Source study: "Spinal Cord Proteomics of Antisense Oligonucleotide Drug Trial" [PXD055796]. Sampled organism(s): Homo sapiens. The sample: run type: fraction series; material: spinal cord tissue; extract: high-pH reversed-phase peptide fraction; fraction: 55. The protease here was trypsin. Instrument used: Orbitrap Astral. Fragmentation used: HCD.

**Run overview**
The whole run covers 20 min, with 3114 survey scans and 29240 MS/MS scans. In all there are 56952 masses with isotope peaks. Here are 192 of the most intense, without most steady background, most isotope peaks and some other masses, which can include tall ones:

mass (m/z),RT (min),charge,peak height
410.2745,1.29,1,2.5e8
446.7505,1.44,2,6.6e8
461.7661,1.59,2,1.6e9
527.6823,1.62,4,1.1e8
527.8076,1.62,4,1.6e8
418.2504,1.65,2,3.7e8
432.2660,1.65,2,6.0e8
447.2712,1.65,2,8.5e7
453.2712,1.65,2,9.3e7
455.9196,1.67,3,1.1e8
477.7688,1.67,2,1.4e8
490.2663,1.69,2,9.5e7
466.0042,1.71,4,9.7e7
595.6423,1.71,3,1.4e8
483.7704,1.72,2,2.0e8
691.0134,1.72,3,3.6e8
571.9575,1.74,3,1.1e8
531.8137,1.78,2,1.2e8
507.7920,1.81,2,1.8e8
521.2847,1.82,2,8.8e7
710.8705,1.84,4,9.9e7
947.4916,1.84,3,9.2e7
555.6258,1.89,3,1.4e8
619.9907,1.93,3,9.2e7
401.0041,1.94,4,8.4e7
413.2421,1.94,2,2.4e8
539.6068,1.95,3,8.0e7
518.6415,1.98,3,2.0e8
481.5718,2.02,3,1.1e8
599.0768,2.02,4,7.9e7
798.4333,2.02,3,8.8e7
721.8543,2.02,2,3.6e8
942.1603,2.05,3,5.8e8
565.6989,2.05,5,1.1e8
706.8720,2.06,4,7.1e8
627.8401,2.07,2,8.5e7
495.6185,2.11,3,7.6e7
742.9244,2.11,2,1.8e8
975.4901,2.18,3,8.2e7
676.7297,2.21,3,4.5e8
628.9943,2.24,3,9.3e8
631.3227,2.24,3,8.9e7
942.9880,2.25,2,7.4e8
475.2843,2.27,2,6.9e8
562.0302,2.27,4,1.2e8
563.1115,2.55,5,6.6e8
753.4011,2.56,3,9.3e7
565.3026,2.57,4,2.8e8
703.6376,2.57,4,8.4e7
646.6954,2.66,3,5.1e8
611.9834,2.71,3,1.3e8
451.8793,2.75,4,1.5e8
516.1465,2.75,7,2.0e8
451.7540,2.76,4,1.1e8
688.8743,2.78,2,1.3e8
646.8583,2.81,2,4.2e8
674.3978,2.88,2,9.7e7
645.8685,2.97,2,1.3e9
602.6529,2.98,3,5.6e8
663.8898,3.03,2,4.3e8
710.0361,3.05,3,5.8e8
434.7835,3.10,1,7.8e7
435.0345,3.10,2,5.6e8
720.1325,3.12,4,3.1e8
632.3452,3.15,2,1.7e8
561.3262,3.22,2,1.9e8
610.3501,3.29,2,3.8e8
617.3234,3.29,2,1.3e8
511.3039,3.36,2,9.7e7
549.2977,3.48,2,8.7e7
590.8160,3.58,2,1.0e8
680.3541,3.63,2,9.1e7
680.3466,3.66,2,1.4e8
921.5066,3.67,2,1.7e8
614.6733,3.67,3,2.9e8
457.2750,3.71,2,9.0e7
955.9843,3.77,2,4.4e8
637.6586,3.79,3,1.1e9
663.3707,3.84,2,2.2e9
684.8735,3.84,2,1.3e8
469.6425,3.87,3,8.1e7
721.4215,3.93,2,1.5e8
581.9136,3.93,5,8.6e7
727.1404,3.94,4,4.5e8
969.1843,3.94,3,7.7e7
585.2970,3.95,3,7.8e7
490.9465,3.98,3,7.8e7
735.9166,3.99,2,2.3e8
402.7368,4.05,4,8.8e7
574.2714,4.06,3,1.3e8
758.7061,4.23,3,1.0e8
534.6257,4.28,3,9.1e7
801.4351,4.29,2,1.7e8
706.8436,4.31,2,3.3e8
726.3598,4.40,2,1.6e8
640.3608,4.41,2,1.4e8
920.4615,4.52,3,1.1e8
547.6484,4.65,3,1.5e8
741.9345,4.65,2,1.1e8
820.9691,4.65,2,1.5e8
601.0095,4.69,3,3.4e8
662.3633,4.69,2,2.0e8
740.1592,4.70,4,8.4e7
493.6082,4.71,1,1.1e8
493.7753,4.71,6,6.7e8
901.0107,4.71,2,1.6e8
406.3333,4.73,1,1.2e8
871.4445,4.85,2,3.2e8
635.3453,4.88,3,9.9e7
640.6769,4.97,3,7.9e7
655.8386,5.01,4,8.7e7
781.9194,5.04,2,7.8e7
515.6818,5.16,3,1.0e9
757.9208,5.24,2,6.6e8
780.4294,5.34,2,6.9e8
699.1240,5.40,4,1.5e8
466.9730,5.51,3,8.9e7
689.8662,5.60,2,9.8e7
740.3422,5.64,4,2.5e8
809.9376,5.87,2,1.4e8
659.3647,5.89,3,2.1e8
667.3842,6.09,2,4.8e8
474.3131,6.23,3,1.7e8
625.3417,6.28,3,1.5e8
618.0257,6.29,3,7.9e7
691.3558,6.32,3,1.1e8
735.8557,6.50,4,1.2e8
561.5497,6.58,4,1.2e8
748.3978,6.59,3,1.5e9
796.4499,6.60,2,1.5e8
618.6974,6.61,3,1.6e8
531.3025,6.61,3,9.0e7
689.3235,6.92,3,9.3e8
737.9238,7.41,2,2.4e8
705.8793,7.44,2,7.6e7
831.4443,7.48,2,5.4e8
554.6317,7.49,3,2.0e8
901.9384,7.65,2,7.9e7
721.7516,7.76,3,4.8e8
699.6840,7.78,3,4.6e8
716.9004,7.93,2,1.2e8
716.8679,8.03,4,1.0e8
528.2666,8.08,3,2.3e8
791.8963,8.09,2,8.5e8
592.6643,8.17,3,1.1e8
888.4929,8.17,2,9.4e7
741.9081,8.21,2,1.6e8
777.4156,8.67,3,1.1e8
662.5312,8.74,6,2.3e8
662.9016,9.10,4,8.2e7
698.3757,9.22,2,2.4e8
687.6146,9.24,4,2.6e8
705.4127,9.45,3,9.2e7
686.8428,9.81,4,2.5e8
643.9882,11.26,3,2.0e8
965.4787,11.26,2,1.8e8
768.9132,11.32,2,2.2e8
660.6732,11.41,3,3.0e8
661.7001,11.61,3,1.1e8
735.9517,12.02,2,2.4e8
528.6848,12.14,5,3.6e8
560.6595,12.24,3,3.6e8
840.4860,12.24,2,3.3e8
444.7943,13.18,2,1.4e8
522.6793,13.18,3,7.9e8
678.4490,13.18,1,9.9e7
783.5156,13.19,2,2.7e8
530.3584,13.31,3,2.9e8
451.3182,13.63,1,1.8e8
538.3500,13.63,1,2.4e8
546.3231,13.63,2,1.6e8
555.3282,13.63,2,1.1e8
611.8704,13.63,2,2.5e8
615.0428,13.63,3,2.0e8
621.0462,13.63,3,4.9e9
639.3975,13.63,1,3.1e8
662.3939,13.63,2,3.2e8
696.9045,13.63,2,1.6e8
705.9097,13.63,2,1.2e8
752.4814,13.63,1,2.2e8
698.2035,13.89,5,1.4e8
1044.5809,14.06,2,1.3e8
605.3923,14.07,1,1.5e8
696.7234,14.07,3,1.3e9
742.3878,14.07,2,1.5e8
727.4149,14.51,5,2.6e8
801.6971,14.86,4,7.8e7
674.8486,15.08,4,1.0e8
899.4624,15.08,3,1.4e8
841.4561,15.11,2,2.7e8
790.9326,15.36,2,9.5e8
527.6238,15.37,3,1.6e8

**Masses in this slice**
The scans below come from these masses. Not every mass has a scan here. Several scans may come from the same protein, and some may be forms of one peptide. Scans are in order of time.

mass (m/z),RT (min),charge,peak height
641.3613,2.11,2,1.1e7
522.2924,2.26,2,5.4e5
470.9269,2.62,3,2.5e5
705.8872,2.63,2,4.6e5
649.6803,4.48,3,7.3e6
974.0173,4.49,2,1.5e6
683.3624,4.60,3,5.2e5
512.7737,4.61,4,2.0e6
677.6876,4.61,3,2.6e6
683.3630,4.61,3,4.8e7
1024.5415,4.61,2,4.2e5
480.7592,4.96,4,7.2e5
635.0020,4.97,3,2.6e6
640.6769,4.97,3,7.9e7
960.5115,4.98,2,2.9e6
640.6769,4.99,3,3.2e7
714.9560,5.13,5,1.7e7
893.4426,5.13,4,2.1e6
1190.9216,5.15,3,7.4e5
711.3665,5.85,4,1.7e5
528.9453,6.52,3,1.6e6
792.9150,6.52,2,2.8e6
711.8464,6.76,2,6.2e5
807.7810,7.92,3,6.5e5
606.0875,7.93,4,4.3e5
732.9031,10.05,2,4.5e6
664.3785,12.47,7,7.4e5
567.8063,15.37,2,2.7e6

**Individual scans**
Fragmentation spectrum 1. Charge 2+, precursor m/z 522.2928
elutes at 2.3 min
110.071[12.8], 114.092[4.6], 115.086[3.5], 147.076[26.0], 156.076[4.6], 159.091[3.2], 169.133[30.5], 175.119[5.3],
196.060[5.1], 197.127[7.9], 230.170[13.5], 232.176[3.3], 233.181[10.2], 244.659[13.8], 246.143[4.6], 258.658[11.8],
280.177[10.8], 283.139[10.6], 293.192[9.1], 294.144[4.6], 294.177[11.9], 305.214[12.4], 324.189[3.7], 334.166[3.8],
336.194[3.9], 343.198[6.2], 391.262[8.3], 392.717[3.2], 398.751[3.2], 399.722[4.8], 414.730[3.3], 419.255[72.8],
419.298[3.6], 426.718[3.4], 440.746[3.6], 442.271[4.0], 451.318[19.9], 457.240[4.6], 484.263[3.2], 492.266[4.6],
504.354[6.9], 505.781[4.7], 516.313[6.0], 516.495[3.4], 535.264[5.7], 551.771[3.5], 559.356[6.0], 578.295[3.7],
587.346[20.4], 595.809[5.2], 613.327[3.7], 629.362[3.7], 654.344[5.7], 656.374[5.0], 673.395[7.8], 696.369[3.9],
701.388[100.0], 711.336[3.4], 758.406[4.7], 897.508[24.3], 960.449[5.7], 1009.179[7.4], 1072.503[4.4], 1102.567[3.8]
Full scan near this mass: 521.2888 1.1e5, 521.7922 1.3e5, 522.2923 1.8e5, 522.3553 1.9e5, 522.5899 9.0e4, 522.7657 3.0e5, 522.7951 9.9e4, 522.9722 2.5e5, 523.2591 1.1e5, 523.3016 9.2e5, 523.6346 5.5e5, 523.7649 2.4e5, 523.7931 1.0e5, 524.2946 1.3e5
Assigned peaks: y1 (147.076); y2 (246.143); y3 (343.198); y4 (457.240); b1 (419.255); b2 (516.313); b3 (587.346); b4 (701.388); b6 (897.508); a1 (391.262); a3 (559.356); a4 (673.395); internal-PV-CO (169.133); internal-PV (197.127); internal-PAN (283.139); tag ion (305.214)
Peptide call: (tmtpro)-NPANPVQ
How sure: high
Also possible: n/a
Source protein: Haptoglobin (HP, P00738) (or a close relative)

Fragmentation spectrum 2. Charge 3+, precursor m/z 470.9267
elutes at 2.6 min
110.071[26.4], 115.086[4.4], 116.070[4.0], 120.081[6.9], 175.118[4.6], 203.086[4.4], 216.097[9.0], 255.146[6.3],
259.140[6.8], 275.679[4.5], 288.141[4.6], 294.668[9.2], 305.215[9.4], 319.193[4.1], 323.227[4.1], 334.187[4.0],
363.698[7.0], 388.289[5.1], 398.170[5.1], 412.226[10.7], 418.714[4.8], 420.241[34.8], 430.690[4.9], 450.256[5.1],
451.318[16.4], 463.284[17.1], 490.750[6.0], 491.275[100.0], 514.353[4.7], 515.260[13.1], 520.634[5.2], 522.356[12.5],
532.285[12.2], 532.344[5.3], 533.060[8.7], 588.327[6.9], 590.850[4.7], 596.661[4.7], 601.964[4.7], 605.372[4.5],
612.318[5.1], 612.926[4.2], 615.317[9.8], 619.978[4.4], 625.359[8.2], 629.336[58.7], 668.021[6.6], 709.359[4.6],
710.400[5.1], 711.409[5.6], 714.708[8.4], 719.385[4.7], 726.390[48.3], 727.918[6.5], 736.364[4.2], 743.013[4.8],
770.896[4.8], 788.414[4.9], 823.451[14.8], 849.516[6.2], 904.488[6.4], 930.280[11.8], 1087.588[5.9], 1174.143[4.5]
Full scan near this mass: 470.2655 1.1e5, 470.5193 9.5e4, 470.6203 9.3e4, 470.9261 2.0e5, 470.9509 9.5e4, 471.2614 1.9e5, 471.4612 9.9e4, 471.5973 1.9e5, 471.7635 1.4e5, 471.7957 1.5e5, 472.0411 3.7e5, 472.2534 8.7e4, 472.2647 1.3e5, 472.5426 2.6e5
Assigned peaks: y1 (175.118); y4 (532.285); y5 (629.336); y6 (726.390); y6++ (363.698); y7 (823.451); y7++ (412.226); b1 (420.241); b2 (491.275); b3 (588.327); y4-NH3 (515.260); y5-NH3 (612.318); y6-NH3 (709.359); a2 (463.284); tag ion (305.215)
Peptide call: (tmtpro)-DAPPPPPPYR
How sure: high
Also possible: n/a
Source protein: WAS/WASL-interacting protein family member 2 (WIPF2, Q8TF74)

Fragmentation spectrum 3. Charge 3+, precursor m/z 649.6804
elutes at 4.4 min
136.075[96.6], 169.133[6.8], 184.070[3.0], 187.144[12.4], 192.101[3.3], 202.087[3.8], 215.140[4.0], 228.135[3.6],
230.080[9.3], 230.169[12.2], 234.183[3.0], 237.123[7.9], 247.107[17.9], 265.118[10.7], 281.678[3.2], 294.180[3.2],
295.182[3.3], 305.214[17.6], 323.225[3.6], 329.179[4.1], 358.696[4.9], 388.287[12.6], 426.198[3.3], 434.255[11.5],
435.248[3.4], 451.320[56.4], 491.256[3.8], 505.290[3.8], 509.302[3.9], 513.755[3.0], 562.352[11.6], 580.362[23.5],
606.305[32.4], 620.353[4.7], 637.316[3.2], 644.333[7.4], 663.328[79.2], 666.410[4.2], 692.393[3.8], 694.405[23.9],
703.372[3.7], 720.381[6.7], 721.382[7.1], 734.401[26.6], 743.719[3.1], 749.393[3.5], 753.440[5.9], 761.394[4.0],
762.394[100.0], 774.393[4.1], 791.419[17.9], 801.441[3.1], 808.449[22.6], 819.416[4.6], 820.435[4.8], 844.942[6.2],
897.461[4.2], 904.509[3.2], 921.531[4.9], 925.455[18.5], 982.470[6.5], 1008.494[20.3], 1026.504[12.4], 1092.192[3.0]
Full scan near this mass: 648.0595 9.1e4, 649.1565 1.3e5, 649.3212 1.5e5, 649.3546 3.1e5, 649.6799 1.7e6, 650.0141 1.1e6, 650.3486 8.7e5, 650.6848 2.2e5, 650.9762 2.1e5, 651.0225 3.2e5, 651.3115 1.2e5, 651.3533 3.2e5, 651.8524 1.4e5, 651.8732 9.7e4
Assigned peaks: y1 (451.320); y2 (580.362); y3 (694.405); y4 (808.449); y5 (921.531); b1 (434.255); b3 (606.305); b4 (663.328); b5 (762.394); b6 (925.455); b7 (1026.504); y2-H2O (562.352); y2-H2O++ (281.678); y4-NH3 (791.419); y5-NH3 (904.509); b7-H2O (1008.494); a5 (734.401); a6 (897.461); internal-TL-CO (187.144); internal-TL (215.140); internal-LN (228.135); internal-YT-CO (237.123); internal-YT-H2O (247.107); internal-YT (265.118); internal-TLN (329.179); immonium Y (136.075); tag ion (305.214)
Peptide call: (tmtpro)-EGDGVYTLNNEK(tmtpro)
How sure: high
Also possible: n/a
Source protein: Haptoglobin (HP, P00738)

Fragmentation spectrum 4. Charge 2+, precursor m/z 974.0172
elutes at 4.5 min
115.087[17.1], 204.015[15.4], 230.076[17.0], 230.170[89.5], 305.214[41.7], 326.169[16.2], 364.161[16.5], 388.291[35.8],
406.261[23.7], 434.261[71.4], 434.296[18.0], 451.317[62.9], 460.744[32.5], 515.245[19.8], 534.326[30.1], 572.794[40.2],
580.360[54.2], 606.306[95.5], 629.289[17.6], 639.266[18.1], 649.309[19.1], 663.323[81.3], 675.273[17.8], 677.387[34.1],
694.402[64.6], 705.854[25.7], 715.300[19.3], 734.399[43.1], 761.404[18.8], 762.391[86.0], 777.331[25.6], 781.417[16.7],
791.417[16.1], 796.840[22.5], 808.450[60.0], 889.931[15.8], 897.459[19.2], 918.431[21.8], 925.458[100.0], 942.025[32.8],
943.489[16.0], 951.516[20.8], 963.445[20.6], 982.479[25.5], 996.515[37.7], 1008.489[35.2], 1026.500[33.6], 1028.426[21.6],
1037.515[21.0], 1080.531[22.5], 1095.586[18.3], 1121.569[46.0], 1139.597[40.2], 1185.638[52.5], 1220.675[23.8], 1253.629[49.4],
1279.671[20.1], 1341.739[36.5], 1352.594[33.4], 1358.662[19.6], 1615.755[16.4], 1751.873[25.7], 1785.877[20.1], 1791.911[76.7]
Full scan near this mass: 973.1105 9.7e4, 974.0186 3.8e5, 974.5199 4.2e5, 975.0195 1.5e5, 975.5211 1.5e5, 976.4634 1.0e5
Same neutral mass as scan 3, in a different charge state and at about the same time. Shared peaks include that scan's b4, b5, b6, b7, y1, y2, y3 and y4.
Assigned peaks: y1 (451.317); y2 (580.360); y3 (694.402); y4 (808.450); y7 (1185.638); y9 (1341.739); b1 (434.261); b3 (606.306); b4 (663.323); b5 (762.391); b6 (925.458); b7 (1026.500); b8 (1139.597); b9 (1253.629); y1-NH3 (434.296); y4-NH3 (791.417); b7-H2O (1008.489); b8-H2O (1121.569); a1 (406.261); a5 (734.399); a6 (897.459); internal-GDG (230.076); tag ion (305.214)
Peptide call: (tmtpro)-EGDGVYTLNNEK(tmtpro)
How sure: high
Also possible: n/a
Source protein: Haptoglobin (HP, P00738)

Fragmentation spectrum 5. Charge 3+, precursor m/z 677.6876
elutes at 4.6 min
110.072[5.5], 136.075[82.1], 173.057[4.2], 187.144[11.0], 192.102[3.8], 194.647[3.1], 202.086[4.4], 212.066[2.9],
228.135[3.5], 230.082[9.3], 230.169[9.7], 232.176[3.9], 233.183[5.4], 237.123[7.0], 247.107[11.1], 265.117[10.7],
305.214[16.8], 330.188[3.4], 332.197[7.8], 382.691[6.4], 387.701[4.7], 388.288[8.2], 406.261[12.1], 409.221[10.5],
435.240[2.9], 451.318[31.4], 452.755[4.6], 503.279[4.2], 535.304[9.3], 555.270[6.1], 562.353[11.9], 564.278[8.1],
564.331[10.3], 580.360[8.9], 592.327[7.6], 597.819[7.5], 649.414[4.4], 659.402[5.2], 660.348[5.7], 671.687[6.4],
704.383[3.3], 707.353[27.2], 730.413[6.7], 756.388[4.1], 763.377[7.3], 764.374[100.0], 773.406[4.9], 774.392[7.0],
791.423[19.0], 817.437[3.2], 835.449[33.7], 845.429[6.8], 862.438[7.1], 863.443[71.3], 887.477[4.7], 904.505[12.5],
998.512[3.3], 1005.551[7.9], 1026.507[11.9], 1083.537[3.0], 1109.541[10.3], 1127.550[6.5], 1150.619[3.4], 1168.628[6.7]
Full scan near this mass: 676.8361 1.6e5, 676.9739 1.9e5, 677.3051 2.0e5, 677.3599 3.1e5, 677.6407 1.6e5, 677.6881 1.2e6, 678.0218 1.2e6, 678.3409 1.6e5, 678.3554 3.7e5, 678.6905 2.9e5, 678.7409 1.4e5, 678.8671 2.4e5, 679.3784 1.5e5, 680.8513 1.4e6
Against scan 3, the neutral mass is about 84.02 Da heavier. Shared peaks include scan 3's y1 and y2. Moved by the same mass: scan 3's y5 to 1005.551 (y6 here).
Assigned peaks: y1 (451.318); y2 (580.360); y4 (791.423); y5 (904.505); y5++ (452.755); y6 (1005.551); y6++ (503.279); y7 (1168.628); b1 (406.261); b2 (535.304); b3 (592.327); b4 (707.353); b5 (764.374); b6 (863.443); b7 (1026.507); b8 (1127.550); y2-H2O (562.353); y3-NH3 (660.348); y3-H2O++ (330.188); y4-H2O (773.406); y4-NH3 (774.392); y4-NH3++ (387.701); y5-NH3 (887.477); y7-H2O (1150.619); b6-H2O (845.429); b8-H2O (1109.541); a3 (564.331); a6 (835.449); a7 (998.512); prec-H2O+++ (671.687); internal-GD (173.057); internal-NN(-nh3) (212.066); internal-LN (228.135); internal-YT-CO (237.123); internal-YT-H2O (247.107); internal-YT (265.117); immonium Y (136.075); tag ion (305.214)
Peptide call: (tmtpro)-TEGDGVYTLNN(-nh3)EK(tmtpro)
How sure: medium
Also possible: (tmtpro)-TEGDGVYTLN(-nh3)NEK(tmtpro), very low
Source protein: Haptoglobin (HP, P00738), if the peptide is right

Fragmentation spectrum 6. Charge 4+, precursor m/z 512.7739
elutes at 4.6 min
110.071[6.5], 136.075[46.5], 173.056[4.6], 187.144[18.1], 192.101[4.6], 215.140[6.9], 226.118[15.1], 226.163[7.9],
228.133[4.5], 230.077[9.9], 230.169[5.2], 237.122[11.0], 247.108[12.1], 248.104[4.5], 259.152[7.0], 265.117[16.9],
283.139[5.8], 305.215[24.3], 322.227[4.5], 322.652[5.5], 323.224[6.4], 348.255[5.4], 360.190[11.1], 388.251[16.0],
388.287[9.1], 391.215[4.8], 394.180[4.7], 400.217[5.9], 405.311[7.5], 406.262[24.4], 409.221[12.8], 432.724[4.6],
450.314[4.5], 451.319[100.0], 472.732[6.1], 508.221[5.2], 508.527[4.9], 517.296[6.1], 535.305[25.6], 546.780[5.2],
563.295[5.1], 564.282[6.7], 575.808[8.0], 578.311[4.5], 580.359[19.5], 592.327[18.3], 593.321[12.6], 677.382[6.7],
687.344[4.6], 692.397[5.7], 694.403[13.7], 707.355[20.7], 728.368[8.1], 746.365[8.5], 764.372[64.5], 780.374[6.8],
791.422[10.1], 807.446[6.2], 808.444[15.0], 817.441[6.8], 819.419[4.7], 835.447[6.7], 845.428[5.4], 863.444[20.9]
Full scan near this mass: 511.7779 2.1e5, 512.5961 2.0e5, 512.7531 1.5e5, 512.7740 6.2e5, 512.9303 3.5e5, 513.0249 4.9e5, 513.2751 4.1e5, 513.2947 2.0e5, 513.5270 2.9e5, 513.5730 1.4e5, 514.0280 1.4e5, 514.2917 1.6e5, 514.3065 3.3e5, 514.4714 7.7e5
Relative to scan 4, this peptide measures about 101.05 Da heavier. Shared peaks include scan 4's y1, y2, y3 and y4. Moved by the same mass: scan 4's b1 to 535.305 (b2 here), b3 to 707.355 (b4 here), b4 to 764.372 (b5 here), b5 to 863.444 (b6 here).
Assigned peaks: y1 (451.319); y1++ (226.163); y2 (580.359); y3 (694.403); y4 (808.444); y7++ (593.321); b1 (406.262); b2 (535.305); b3 (592.327); b4 (707.355); b5 (764.372); b6 (863.444); y3-NH3 (677.382); y4-NH3 (791.422); b2-H2O (517.296); b5-H2O (746.365); b6-H2O (845.428); a6 (835.447); internal-GD (173.056); internal-TL-CO (187.144); internal-TL (215.140); internal-LN (228.133); internal-GDG (230.077); internal-YT-CO (237.122); internal-YT-H2O (247.108); internal-YT (265.117); immonium Y (136.075); tag ion (305.215)
Peptide call: (tmtpro)-TEGDGVYTLNNEK(tmtpro)
How sure: high
Also possible: n/a
Source protein: Haptoglobin (HP, P00738)

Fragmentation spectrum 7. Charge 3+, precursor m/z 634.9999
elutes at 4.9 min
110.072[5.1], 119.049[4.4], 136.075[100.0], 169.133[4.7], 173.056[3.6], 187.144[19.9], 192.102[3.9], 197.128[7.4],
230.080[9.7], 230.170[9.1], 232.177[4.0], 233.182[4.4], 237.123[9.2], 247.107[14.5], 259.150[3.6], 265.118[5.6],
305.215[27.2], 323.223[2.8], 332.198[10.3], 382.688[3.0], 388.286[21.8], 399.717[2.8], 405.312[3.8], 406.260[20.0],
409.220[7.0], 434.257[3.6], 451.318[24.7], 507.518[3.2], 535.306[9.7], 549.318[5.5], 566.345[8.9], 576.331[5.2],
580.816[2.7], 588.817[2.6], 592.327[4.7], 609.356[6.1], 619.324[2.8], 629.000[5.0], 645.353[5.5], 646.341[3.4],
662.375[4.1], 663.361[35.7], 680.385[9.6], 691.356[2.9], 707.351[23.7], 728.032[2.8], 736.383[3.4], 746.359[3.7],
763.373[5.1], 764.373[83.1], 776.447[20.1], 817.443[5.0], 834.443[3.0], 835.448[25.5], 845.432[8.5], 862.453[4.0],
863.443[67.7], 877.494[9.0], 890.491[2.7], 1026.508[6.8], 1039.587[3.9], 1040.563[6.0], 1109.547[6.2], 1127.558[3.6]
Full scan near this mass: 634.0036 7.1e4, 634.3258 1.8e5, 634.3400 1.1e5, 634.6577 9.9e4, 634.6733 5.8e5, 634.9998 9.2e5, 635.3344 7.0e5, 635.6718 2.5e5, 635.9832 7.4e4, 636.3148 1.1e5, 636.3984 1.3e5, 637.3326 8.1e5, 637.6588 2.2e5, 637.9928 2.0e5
Assigned peaks: y1 (451.318); y2 (566.345); y3 (663.361); y4 (776.447); y5 (877.494); y6 (1040.563); b1 (406.260); b2 (535.306); b3 (592.327); b4 (707.351); b5 (764.373); b6 (863.443); b7 (1026.508); b8 (1127.558); y2-NH3 (549.318); y3-H2O (645.353); y3-NH3 (646.341); b5-H2O (746.359); b6-H2O (845.432); b8-H2O (1109.547); a5 (736.383); a6 (835.448); prec-H2O+++ (629.000); internal-GD (173.056); internal-YT-CO (237.123); internal-YT-H2O (247.107); internal-YT (265.118); immonium Y (136.075); tag ion (305.215)
Peptide call: (tmtpro)-TEGDGVYTLN(-nh3)DK(tmtpro)
How sure: medium
Also possible: n/a
Source protein: Haptoglobin (HP, P00738) (or a close relative), if the peptide is right

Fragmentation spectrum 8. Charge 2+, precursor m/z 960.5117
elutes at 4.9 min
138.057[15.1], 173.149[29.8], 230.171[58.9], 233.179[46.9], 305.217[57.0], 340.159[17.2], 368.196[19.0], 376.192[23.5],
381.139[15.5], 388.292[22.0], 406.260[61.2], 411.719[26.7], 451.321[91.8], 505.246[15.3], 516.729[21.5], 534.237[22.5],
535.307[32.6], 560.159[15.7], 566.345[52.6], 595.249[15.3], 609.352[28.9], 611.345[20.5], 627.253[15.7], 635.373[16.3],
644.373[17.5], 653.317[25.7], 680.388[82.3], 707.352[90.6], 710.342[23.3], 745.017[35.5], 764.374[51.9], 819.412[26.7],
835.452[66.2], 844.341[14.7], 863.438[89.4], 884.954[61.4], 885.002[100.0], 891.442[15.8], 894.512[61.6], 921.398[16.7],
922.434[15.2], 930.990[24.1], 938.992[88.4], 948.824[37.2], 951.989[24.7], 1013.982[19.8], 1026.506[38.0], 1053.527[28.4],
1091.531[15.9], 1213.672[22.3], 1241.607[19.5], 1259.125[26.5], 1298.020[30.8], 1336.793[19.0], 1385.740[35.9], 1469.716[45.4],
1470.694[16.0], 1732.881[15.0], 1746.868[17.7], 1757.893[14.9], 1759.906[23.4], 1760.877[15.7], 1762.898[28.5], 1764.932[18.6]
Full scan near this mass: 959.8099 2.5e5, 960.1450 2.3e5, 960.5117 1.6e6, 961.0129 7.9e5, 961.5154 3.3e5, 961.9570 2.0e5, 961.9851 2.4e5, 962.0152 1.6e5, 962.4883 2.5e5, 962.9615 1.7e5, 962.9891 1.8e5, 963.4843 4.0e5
Assigned peaks: y1 (451.321); y2 (566.345); y3 (680.388); y5 (894.512); y8 (1213.672); y10 (1385.740); b1 (406.260); b2 (535.307); b4 (707.352); b5 (764.374); b6 (863.438); b7 (1026.506); b11 (1469.716); a6 (835.452); prec-NH3++ (951.989)
Peptide call: (tmtpro)-TEGDGVYTLNDK(tmtpro)
How sure: high
Also possible: n/a
Source protein: Haptoglobin (HP, P00738) (or a close relative)

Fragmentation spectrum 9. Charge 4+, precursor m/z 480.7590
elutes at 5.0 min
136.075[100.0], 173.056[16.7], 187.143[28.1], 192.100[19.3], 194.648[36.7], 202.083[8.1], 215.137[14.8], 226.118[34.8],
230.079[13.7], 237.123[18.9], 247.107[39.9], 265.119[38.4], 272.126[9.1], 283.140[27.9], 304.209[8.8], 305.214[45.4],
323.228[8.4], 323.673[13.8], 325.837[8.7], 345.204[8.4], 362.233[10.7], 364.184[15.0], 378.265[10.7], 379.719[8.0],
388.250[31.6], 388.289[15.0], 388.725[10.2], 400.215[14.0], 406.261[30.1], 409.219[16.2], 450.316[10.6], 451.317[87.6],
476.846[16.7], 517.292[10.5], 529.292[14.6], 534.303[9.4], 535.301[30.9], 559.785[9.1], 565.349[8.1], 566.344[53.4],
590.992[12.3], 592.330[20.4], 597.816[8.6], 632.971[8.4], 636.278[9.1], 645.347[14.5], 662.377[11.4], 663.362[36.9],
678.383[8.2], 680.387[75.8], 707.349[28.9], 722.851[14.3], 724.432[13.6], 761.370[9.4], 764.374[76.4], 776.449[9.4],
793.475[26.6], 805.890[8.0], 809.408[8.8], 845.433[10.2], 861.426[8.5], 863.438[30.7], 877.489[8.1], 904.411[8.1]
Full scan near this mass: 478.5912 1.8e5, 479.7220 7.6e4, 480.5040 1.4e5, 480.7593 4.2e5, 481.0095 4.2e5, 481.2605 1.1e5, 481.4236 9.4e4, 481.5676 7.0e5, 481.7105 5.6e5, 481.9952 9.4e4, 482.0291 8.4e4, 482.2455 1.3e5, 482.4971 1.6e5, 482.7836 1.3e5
The same neutral mass as scan 8, at another charge and at about the same time. Recurring here: scan 8's b1, b2, b4, b5, b6, y1, y2 and y3.
Assigned peaks: y1 (451.317); y2 (566.344); y3 (680.387); y4 (793.475); y6++ (529.292); b1 (406.261); b2 (535.301); b3 (592.330); b4 (707.349); b5 (764.374); b6 (863.438); y3-H2O (662.377); y3-NH3 (663.362); y4-NH3 (776.449); y4-NH3++ (388.725); y5-NH3 (877.489); b2-H2O (517.292); b6-H2O (845.433); a1 (378.265); internal-GD (173.056); internal-TL-CO (187.143); internal-TL (215.137); internal-YT-CO (237.123); internal-YT-H2O (247.107); internal-YT (265.119); internal-VYT (364.184); immonium Y (136.075); tag ion (305.214)
Peptide call: (tmtpro)-TEGDGVYTLNDK(tmtpro)
How sure: high
Also possible: n/a
Source protein: Haptoglobin (HP, P00738) (or a close relative)

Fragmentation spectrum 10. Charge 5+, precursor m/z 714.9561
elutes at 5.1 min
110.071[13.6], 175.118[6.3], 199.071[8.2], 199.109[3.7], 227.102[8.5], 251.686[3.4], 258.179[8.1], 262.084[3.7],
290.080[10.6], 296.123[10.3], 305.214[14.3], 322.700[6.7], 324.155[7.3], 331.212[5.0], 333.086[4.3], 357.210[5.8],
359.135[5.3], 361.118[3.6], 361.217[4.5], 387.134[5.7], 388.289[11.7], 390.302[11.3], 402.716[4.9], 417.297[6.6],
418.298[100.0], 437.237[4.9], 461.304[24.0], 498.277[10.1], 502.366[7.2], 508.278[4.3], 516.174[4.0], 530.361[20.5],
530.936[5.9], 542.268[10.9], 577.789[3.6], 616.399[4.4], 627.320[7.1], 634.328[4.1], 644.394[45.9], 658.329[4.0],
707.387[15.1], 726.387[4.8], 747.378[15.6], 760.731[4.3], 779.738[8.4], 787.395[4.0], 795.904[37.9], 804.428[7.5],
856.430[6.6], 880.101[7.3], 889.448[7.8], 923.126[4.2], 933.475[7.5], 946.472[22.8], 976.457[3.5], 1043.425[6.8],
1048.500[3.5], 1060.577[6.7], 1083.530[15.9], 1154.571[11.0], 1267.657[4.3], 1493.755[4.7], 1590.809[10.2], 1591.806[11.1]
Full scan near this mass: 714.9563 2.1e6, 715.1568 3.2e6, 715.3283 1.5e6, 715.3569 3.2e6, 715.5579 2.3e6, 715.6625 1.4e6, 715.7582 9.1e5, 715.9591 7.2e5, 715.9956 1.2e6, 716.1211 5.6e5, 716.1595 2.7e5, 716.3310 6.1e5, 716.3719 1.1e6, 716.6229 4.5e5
Assigned peaks: y1 (175.118); y3 (361.217); y4 (498.277); y5 (627.320); y6 (726.387); y7 (889.448); y8 (946.472); y9 (1083.530); y9++ (542.268); y10 (1154.571); y10++ (577.789); y11 (1267.657); y11++ (634.328); y13 (1493.755); y13++ (747.378); y14 (1590.809); y14++ (795.904); y14+++ (530.936); y16++ (1060.577); y16+++ (707.387); y17+++ (760.731); y18+++ (779.738); y20+++ (856.430); y21+++ (880.101); y22+++ (923.126); y23+++ (976.457); b1 (418.298); b3 (644.394); b4 (804.428); b5 (933.475); y14-NH3++ (787.395); a1 (390.302); a3 (616.399); internal-PE-CO (199.109); internal-PE (227.102); internal-EC(cam)-CO (262.084); internal-EC(cam) (290.080); internal-PPE (324.155); internal-DGC(cam) (333.086); internal-C(cam)EA (361.118); internal-PEC(cam) (387.134); internal-PPEI (437.237); internal-PK(tmtpro)-CO (502.366); internal-PPEIA (508.278); internal-PEC(cam)E (516.174); internal-PK(tmtpro) (530.361); immonium H (110.071); tag ion (305.214); y14 iso1 (1591.806)
Peptide call: (tmtpro)-LPEC(cam)EADDGC(cam)PK(tmtpro)PPEIAHGYVEHSVR
How sure: high
Also possible: n/a
Source protein: Haptoglobin (HP, P00738)

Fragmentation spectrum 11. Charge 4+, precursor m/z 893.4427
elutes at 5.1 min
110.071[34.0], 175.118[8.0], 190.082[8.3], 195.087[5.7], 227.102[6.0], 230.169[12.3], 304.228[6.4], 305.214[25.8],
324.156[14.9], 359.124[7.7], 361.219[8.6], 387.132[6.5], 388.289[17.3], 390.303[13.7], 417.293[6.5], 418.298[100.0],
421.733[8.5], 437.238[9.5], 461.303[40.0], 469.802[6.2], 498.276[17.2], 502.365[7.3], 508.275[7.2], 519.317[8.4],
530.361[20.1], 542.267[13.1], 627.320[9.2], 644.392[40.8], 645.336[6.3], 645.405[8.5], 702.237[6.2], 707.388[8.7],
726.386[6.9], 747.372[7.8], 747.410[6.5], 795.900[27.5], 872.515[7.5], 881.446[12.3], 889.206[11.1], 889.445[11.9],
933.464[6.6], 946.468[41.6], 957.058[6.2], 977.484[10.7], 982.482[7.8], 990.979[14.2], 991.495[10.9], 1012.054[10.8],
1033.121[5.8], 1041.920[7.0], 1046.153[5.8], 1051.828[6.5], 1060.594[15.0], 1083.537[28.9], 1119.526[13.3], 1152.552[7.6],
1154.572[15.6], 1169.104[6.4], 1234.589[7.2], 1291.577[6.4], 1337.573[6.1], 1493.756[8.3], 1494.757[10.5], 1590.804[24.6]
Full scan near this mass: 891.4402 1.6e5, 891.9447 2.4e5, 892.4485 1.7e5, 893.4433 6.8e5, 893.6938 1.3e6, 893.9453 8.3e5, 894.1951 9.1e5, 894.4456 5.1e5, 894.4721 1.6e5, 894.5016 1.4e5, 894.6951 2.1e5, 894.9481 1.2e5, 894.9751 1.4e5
The same neutral mass as scan 10, in a different charge state and at about the same time. Recurring here: that scan's y9, y9++, y10, y13, y13++, y14, y14++ and y16+++.
Assigned peaks: y1 (175.118); y3 (361.219); y4 (498.276); y5 (627.320); y6 (726.386); y7 (889.445); y8 (946.468); y9 (1083.537); y9++ (542.267); y10 (1154.572); y13 (1493.756); y13++ (747.372); y14 (1590.804); y14++ (795.900); y15++ (1012.054); y16+++ (707.388); y18++ (1169.104); y25+++ (1051.828); b1 (418.298); b3 (644.392); b5 (933.464); b7 (1119.526); b9 (1291.577); b12++ (990.979); b15++ (1152.552); b12-NH3++ (982.482); a1 (390.303); internal-HG (195.087); internal-PE (227.102); internal-PPE (324.156); internal-PEC(cam) (387.132); internal-PPEI (437.238); internal-PK(tmtpro)-CO (502.365); internal-PPEIA (508.275); internal-PK(tmtpro) (530.361); internal-PPEIAH (645.336); internal-PEC(cam)EAD (702.237); internal-GC(cam)PK(tmtpro) (747.410); immonium H (110.071); tag ion (305.214); y13 iso1 (1494.757)
Peptide call: (tmtpro)-LPEC(cam)EADDGC(cam)PK(tmtpro)PPEIAHGYVEHSVR
How sure: high
Also possible: n/a
Source protein: Haptoglobin (HP, P00738)

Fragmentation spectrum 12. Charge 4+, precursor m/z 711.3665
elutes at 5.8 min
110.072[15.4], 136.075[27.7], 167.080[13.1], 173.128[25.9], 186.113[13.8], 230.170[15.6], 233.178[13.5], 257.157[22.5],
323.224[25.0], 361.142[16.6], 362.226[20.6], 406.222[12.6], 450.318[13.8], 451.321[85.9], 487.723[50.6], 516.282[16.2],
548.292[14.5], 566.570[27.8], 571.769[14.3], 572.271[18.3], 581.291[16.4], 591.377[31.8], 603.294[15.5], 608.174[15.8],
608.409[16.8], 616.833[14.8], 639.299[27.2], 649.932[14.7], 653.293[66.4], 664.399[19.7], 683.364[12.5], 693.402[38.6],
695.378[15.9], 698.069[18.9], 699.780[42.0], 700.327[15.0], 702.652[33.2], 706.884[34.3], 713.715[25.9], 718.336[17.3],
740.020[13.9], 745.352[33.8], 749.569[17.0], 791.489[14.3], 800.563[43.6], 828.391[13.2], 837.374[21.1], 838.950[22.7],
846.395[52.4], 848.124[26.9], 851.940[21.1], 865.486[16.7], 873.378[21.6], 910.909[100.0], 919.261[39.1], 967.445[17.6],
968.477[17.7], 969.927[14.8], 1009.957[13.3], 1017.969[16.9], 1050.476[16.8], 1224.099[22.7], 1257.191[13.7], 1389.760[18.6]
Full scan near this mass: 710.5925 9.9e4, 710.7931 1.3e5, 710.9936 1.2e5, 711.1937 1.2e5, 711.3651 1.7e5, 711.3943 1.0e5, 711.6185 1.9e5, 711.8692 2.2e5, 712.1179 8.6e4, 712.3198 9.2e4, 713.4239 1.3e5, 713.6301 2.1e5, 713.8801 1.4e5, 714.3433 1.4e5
Assigned peaks: y1 (451.321); b4 (837.374); b5++ (487.723); b7++ (571.769); b8++ (653.293); b10++ (745.352); b12++ (846.395); b13++ (910.909); b14++ (967.445); b15++ (1017.969); internal-PAYLA (516.282); immonium H (110.072); immonium Y (136.075); b7++ iso1 (572.271)
Peptide call: (tmtpro)-C(cam)NEEHPAYLASDEITTVRK(tmtpro) via the M+1 peak
How sure: fairly high
Also possible: n/a
Source protein: Dynamin-like GTPase OPA1, mitochondrial (OPA1, O60313)

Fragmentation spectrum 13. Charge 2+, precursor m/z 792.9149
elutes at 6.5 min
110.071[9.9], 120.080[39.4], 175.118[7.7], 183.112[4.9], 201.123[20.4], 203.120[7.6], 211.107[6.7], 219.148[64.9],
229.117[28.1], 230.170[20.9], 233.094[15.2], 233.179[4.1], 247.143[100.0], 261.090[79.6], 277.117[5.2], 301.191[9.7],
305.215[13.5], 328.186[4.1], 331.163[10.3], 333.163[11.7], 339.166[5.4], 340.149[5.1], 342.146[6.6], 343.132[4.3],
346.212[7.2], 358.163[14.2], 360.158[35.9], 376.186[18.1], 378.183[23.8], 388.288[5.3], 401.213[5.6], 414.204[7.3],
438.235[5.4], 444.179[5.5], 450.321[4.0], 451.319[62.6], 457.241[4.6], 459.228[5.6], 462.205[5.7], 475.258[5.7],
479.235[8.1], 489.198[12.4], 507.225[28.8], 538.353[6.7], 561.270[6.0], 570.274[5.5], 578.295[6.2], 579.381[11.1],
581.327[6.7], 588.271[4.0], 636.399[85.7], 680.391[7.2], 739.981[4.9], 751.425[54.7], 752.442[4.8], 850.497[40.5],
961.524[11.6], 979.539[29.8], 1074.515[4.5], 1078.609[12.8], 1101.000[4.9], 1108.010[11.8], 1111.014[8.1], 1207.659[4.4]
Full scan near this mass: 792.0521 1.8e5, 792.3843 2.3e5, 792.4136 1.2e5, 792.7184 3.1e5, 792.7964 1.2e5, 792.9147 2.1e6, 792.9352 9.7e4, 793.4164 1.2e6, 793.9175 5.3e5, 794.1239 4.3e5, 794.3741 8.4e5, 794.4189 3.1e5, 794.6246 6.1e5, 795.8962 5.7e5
Assigned peaks: y1 (451.319); y2 (579.381); y3 (636.399); y4 (751.425); y5 (850.497); y6 (979.539); y7 (1078.609); y8 (1207.659); b2 (247.143); b3 (378.183); b4 (507.225); y6-H2O (961.524); a2 (219.148); a4 (479.235); internal-EV-CO (201.123); internal-EV-H2O (211.107); internal-EV (229.117); internal-ME-CO (233.094); internal-ME (261.090); internal-VEV (328.186); internal-EVE-H2O (340.149); internal-VME-H2O (342.146); internal-EVE (358.163); internal-VME (360.158); internal-VMEV (459.228); internal-MEVE (489.198); immonium F (120.080); tag ion (305.215)
Peptide call: FVMEVEVDGQK(tmtpro)
How sure: high
Also possible: n/a
Source protein: Interleukin enhancer-binding factor 3 (ILF3, Q12906) (or a close relative)

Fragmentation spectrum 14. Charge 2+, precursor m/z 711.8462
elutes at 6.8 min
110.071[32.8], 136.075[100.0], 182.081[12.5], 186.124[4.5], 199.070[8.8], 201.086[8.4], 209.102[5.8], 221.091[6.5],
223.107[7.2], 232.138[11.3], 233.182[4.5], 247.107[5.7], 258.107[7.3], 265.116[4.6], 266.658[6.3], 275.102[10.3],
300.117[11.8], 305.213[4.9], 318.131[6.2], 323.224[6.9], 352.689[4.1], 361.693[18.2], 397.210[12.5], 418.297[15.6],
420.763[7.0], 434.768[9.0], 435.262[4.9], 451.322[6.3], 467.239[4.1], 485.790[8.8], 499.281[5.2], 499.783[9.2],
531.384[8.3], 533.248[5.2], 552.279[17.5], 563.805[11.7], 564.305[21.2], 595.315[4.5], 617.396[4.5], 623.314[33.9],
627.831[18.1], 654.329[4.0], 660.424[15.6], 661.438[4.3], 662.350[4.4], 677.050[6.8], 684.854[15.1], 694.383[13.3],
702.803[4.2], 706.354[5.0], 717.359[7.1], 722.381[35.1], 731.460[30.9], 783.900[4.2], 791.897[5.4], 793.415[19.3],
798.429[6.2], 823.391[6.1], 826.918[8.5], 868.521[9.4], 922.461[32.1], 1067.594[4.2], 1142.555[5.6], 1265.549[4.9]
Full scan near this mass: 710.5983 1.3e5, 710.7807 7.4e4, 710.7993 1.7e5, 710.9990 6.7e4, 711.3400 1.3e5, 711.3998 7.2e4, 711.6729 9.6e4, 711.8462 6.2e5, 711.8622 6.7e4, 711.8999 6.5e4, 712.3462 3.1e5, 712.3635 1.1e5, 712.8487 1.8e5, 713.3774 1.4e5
Assigned peaks: y1 (182.081); b2 (552.279); b3 (623.314); b4 (722.381); b5 (793.415); b6 (922.461); b8 (1142.555); a3 (595.315); a4 (694.383); immonium Y (136.075); tag ion (305.213)
Peptide call: (tmtpro)-SC(cam)AVAEYGVY
How sure: high
Also possible: n/a
Source protein: Haptoglobin (HP, P00738) (or a close relative)

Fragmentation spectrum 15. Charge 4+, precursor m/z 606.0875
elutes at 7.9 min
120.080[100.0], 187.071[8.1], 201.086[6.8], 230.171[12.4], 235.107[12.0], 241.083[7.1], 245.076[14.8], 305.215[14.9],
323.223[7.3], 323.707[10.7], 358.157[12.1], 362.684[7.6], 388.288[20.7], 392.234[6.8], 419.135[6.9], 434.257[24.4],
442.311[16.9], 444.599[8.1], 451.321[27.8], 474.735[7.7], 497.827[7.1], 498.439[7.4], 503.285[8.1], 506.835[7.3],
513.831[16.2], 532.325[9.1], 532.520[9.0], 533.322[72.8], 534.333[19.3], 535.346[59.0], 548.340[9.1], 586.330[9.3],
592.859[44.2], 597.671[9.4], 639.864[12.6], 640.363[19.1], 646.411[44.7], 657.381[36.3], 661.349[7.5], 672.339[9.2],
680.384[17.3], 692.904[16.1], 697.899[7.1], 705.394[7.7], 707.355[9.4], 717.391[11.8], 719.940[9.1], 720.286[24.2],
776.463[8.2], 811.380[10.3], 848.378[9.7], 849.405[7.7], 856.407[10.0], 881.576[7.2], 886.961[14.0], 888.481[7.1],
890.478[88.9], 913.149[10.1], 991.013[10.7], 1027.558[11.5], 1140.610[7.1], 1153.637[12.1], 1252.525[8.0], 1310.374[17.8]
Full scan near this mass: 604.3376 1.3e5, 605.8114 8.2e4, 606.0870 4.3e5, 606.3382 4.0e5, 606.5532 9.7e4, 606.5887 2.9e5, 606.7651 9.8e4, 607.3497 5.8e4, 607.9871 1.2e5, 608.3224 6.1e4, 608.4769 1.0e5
Assigned peaks: y1 (451.321); y2++ (442.311); y3++ (506.835); y4++ (535.346); y5++ (592.859); y6++ (657.381); y7++ (692.904); b1 (434.257); b2 (533.322); b3 (646.411); b5 (890.478); y3-H2O++ (497.827); internal-GE (187.071); internal-AE (201.086); internal-ED (245.076); immonium F (120.080); tag ion (305.215)
Peptide call: (tmtpro)-EVLEDFAEDGEK(tmtpro)K(tmtpro)
How sure: high
Also possible: n/a
Source protein: Dynamin-like GTPase OPA1, mitochondrial (OPA1, O60313)

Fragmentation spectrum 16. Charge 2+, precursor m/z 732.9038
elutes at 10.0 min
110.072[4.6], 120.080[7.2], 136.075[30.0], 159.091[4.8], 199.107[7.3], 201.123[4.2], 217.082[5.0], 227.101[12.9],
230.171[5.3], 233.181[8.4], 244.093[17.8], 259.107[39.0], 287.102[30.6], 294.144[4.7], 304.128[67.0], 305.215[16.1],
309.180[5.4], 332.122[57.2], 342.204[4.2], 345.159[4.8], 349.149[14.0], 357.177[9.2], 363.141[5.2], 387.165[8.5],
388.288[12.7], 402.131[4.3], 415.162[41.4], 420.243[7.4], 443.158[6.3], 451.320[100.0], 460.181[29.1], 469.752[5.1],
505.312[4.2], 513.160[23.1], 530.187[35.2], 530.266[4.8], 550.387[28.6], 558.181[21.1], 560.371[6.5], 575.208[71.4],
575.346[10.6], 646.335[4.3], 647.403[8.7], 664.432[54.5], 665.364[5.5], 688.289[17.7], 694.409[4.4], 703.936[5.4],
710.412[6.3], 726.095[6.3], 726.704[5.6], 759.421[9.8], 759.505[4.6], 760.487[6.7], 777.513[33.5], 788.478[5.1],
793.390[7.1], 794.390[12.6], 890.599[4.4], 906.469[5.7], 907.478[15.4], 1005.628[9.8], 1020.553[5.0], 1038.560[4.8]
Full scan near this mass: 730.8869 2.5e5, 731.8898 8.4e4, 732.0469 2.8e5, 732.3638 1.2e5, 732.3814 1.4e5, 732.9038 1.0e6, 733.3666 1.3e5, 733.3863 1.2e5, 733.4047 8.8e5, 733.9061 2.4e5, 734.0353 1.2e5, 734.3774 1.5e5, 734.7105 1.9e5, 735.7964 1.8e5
Assigned peaks: nothing assigned
Peptide call: unknown

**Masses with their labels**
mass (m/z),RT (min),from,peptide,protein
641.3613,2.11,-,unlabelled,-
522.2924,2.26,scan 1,(tmtpro)-NPANPVQ,HP (or a close relative)
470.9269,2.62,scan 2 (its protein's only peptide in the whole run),(tmtpro)-DAPPPPPPYR,WIPF2 (rests on one peptide)
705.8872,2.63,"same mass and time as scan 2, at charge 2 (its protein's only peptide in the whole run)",(tmtpro)-DAPPPPPPYR,WIPF2 (rests on one peptide)
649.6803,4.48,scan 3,(tmtpro)-EGDGVYTLNNEK(tmtpro),HP
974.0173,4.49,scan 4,(tmtpro)-EGDGVYTLNNEK(tmtpro),HP
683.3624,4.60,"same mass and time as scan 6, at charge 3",(tmtpro)-TEGDGVYTLNNEK(tmtpro),HP
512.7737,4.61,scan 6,(tmtpro)-TEGDGVYTLNNEK(tmtpro),HP
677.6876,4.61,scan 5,(tmtpro)-TEGDGVYTLNN(-nh3)EK(tmtpro) (uncertain),"HP, if the peptide is right"
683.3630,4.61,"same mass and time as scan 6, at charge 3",(tmtpro)-TEGDGVYTLNNEK(tmtpro),HP
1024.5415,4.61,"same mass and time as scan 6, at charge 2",(tmtpro)-TEGDGVYTLNNEK(tmtpro),HP
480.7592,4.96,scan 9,(tmtpro)-TEGDGVYTLNDK(tmtpro),HP (or a close relative)
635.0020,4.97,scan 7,(tmtpro)-TEGDGVYTLN(-nh3)DK(tmtpro) (uncertain),"HP (or a close relative), if the peptide is right"
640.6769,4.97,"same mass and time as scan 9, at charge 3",(tmtpro)-TEGDGVYTLNDK(tmtpro),HP (or a close relative)
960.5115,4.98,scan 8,(tmtpro)-TEGDGVYTLNDK(tmtpro),HP (or a close relative)
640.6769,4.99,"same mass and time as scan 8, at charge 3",(tmtpro)-TEGDGVYTLNDK(tmtpro),HP (or a close relative)
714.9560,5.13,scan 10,(tmtpro)-LPEC(cam)EADDGC(cam)PK(tmtpro)PPEIAHGYVEHSVR,HP
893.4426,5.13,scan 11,(tmtpro)-LPEC(cam)EADDGC(cam)PK(tmtpro)PPEIAHGYVEHSVR,HP
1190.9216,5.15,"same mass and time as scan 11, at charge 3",(tmtpro)-LPEC(cam)EADDGC(cam)PK(tmtpro)PPEIAHGYVEHSVR,HP
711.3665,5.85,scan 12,(tmtpro)-C(cam)NEEHPAYLASDEITTVRK(tmtpro) via the M+1 peak,OPA1
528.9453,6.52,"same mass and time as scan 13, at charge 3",FVMEVEVDGQK(tmtpro),ILF3 (or a close relative)
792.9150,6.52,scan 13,FVMEVEVDGQK(tmtpro),ILF3 (or a close relative)
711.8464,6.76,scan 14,(tmtpro)-SC(cam)AVAEYGVY,HP (or a close relative)
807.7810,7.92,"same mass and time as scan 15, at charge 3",(tmtpro)-EVLEDFAEDGEK(tmtpro)K(tmtpro),OPA1
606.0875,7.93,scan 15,(tmtpro)-EVLEDFAEDGEK(tmtpro)K(tmtpro),OPA1
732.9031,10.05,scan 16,unlabelled,-
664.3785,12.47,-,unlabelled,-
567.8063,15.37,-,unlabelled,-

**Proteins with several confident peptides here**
- Scans 1, 3, 4, 6, 8, 9, 10, 11 and 14: 6 peptides of Haptoglobin (HP, P00738). These scans cover residues 60-71, 83-108, 119-131, 154-160 and 380-389 of its 406 residues. 3 of the peptides could also come from a close relative. Scans 5 and 7 may belong here too.
- Scans 12 and 15: 2 peptides of Dynamin-like GTPase OPA1, mitochondrial (OPA1, O60313). These scans cover residues 801-819 and 912-924 of its 960 residues.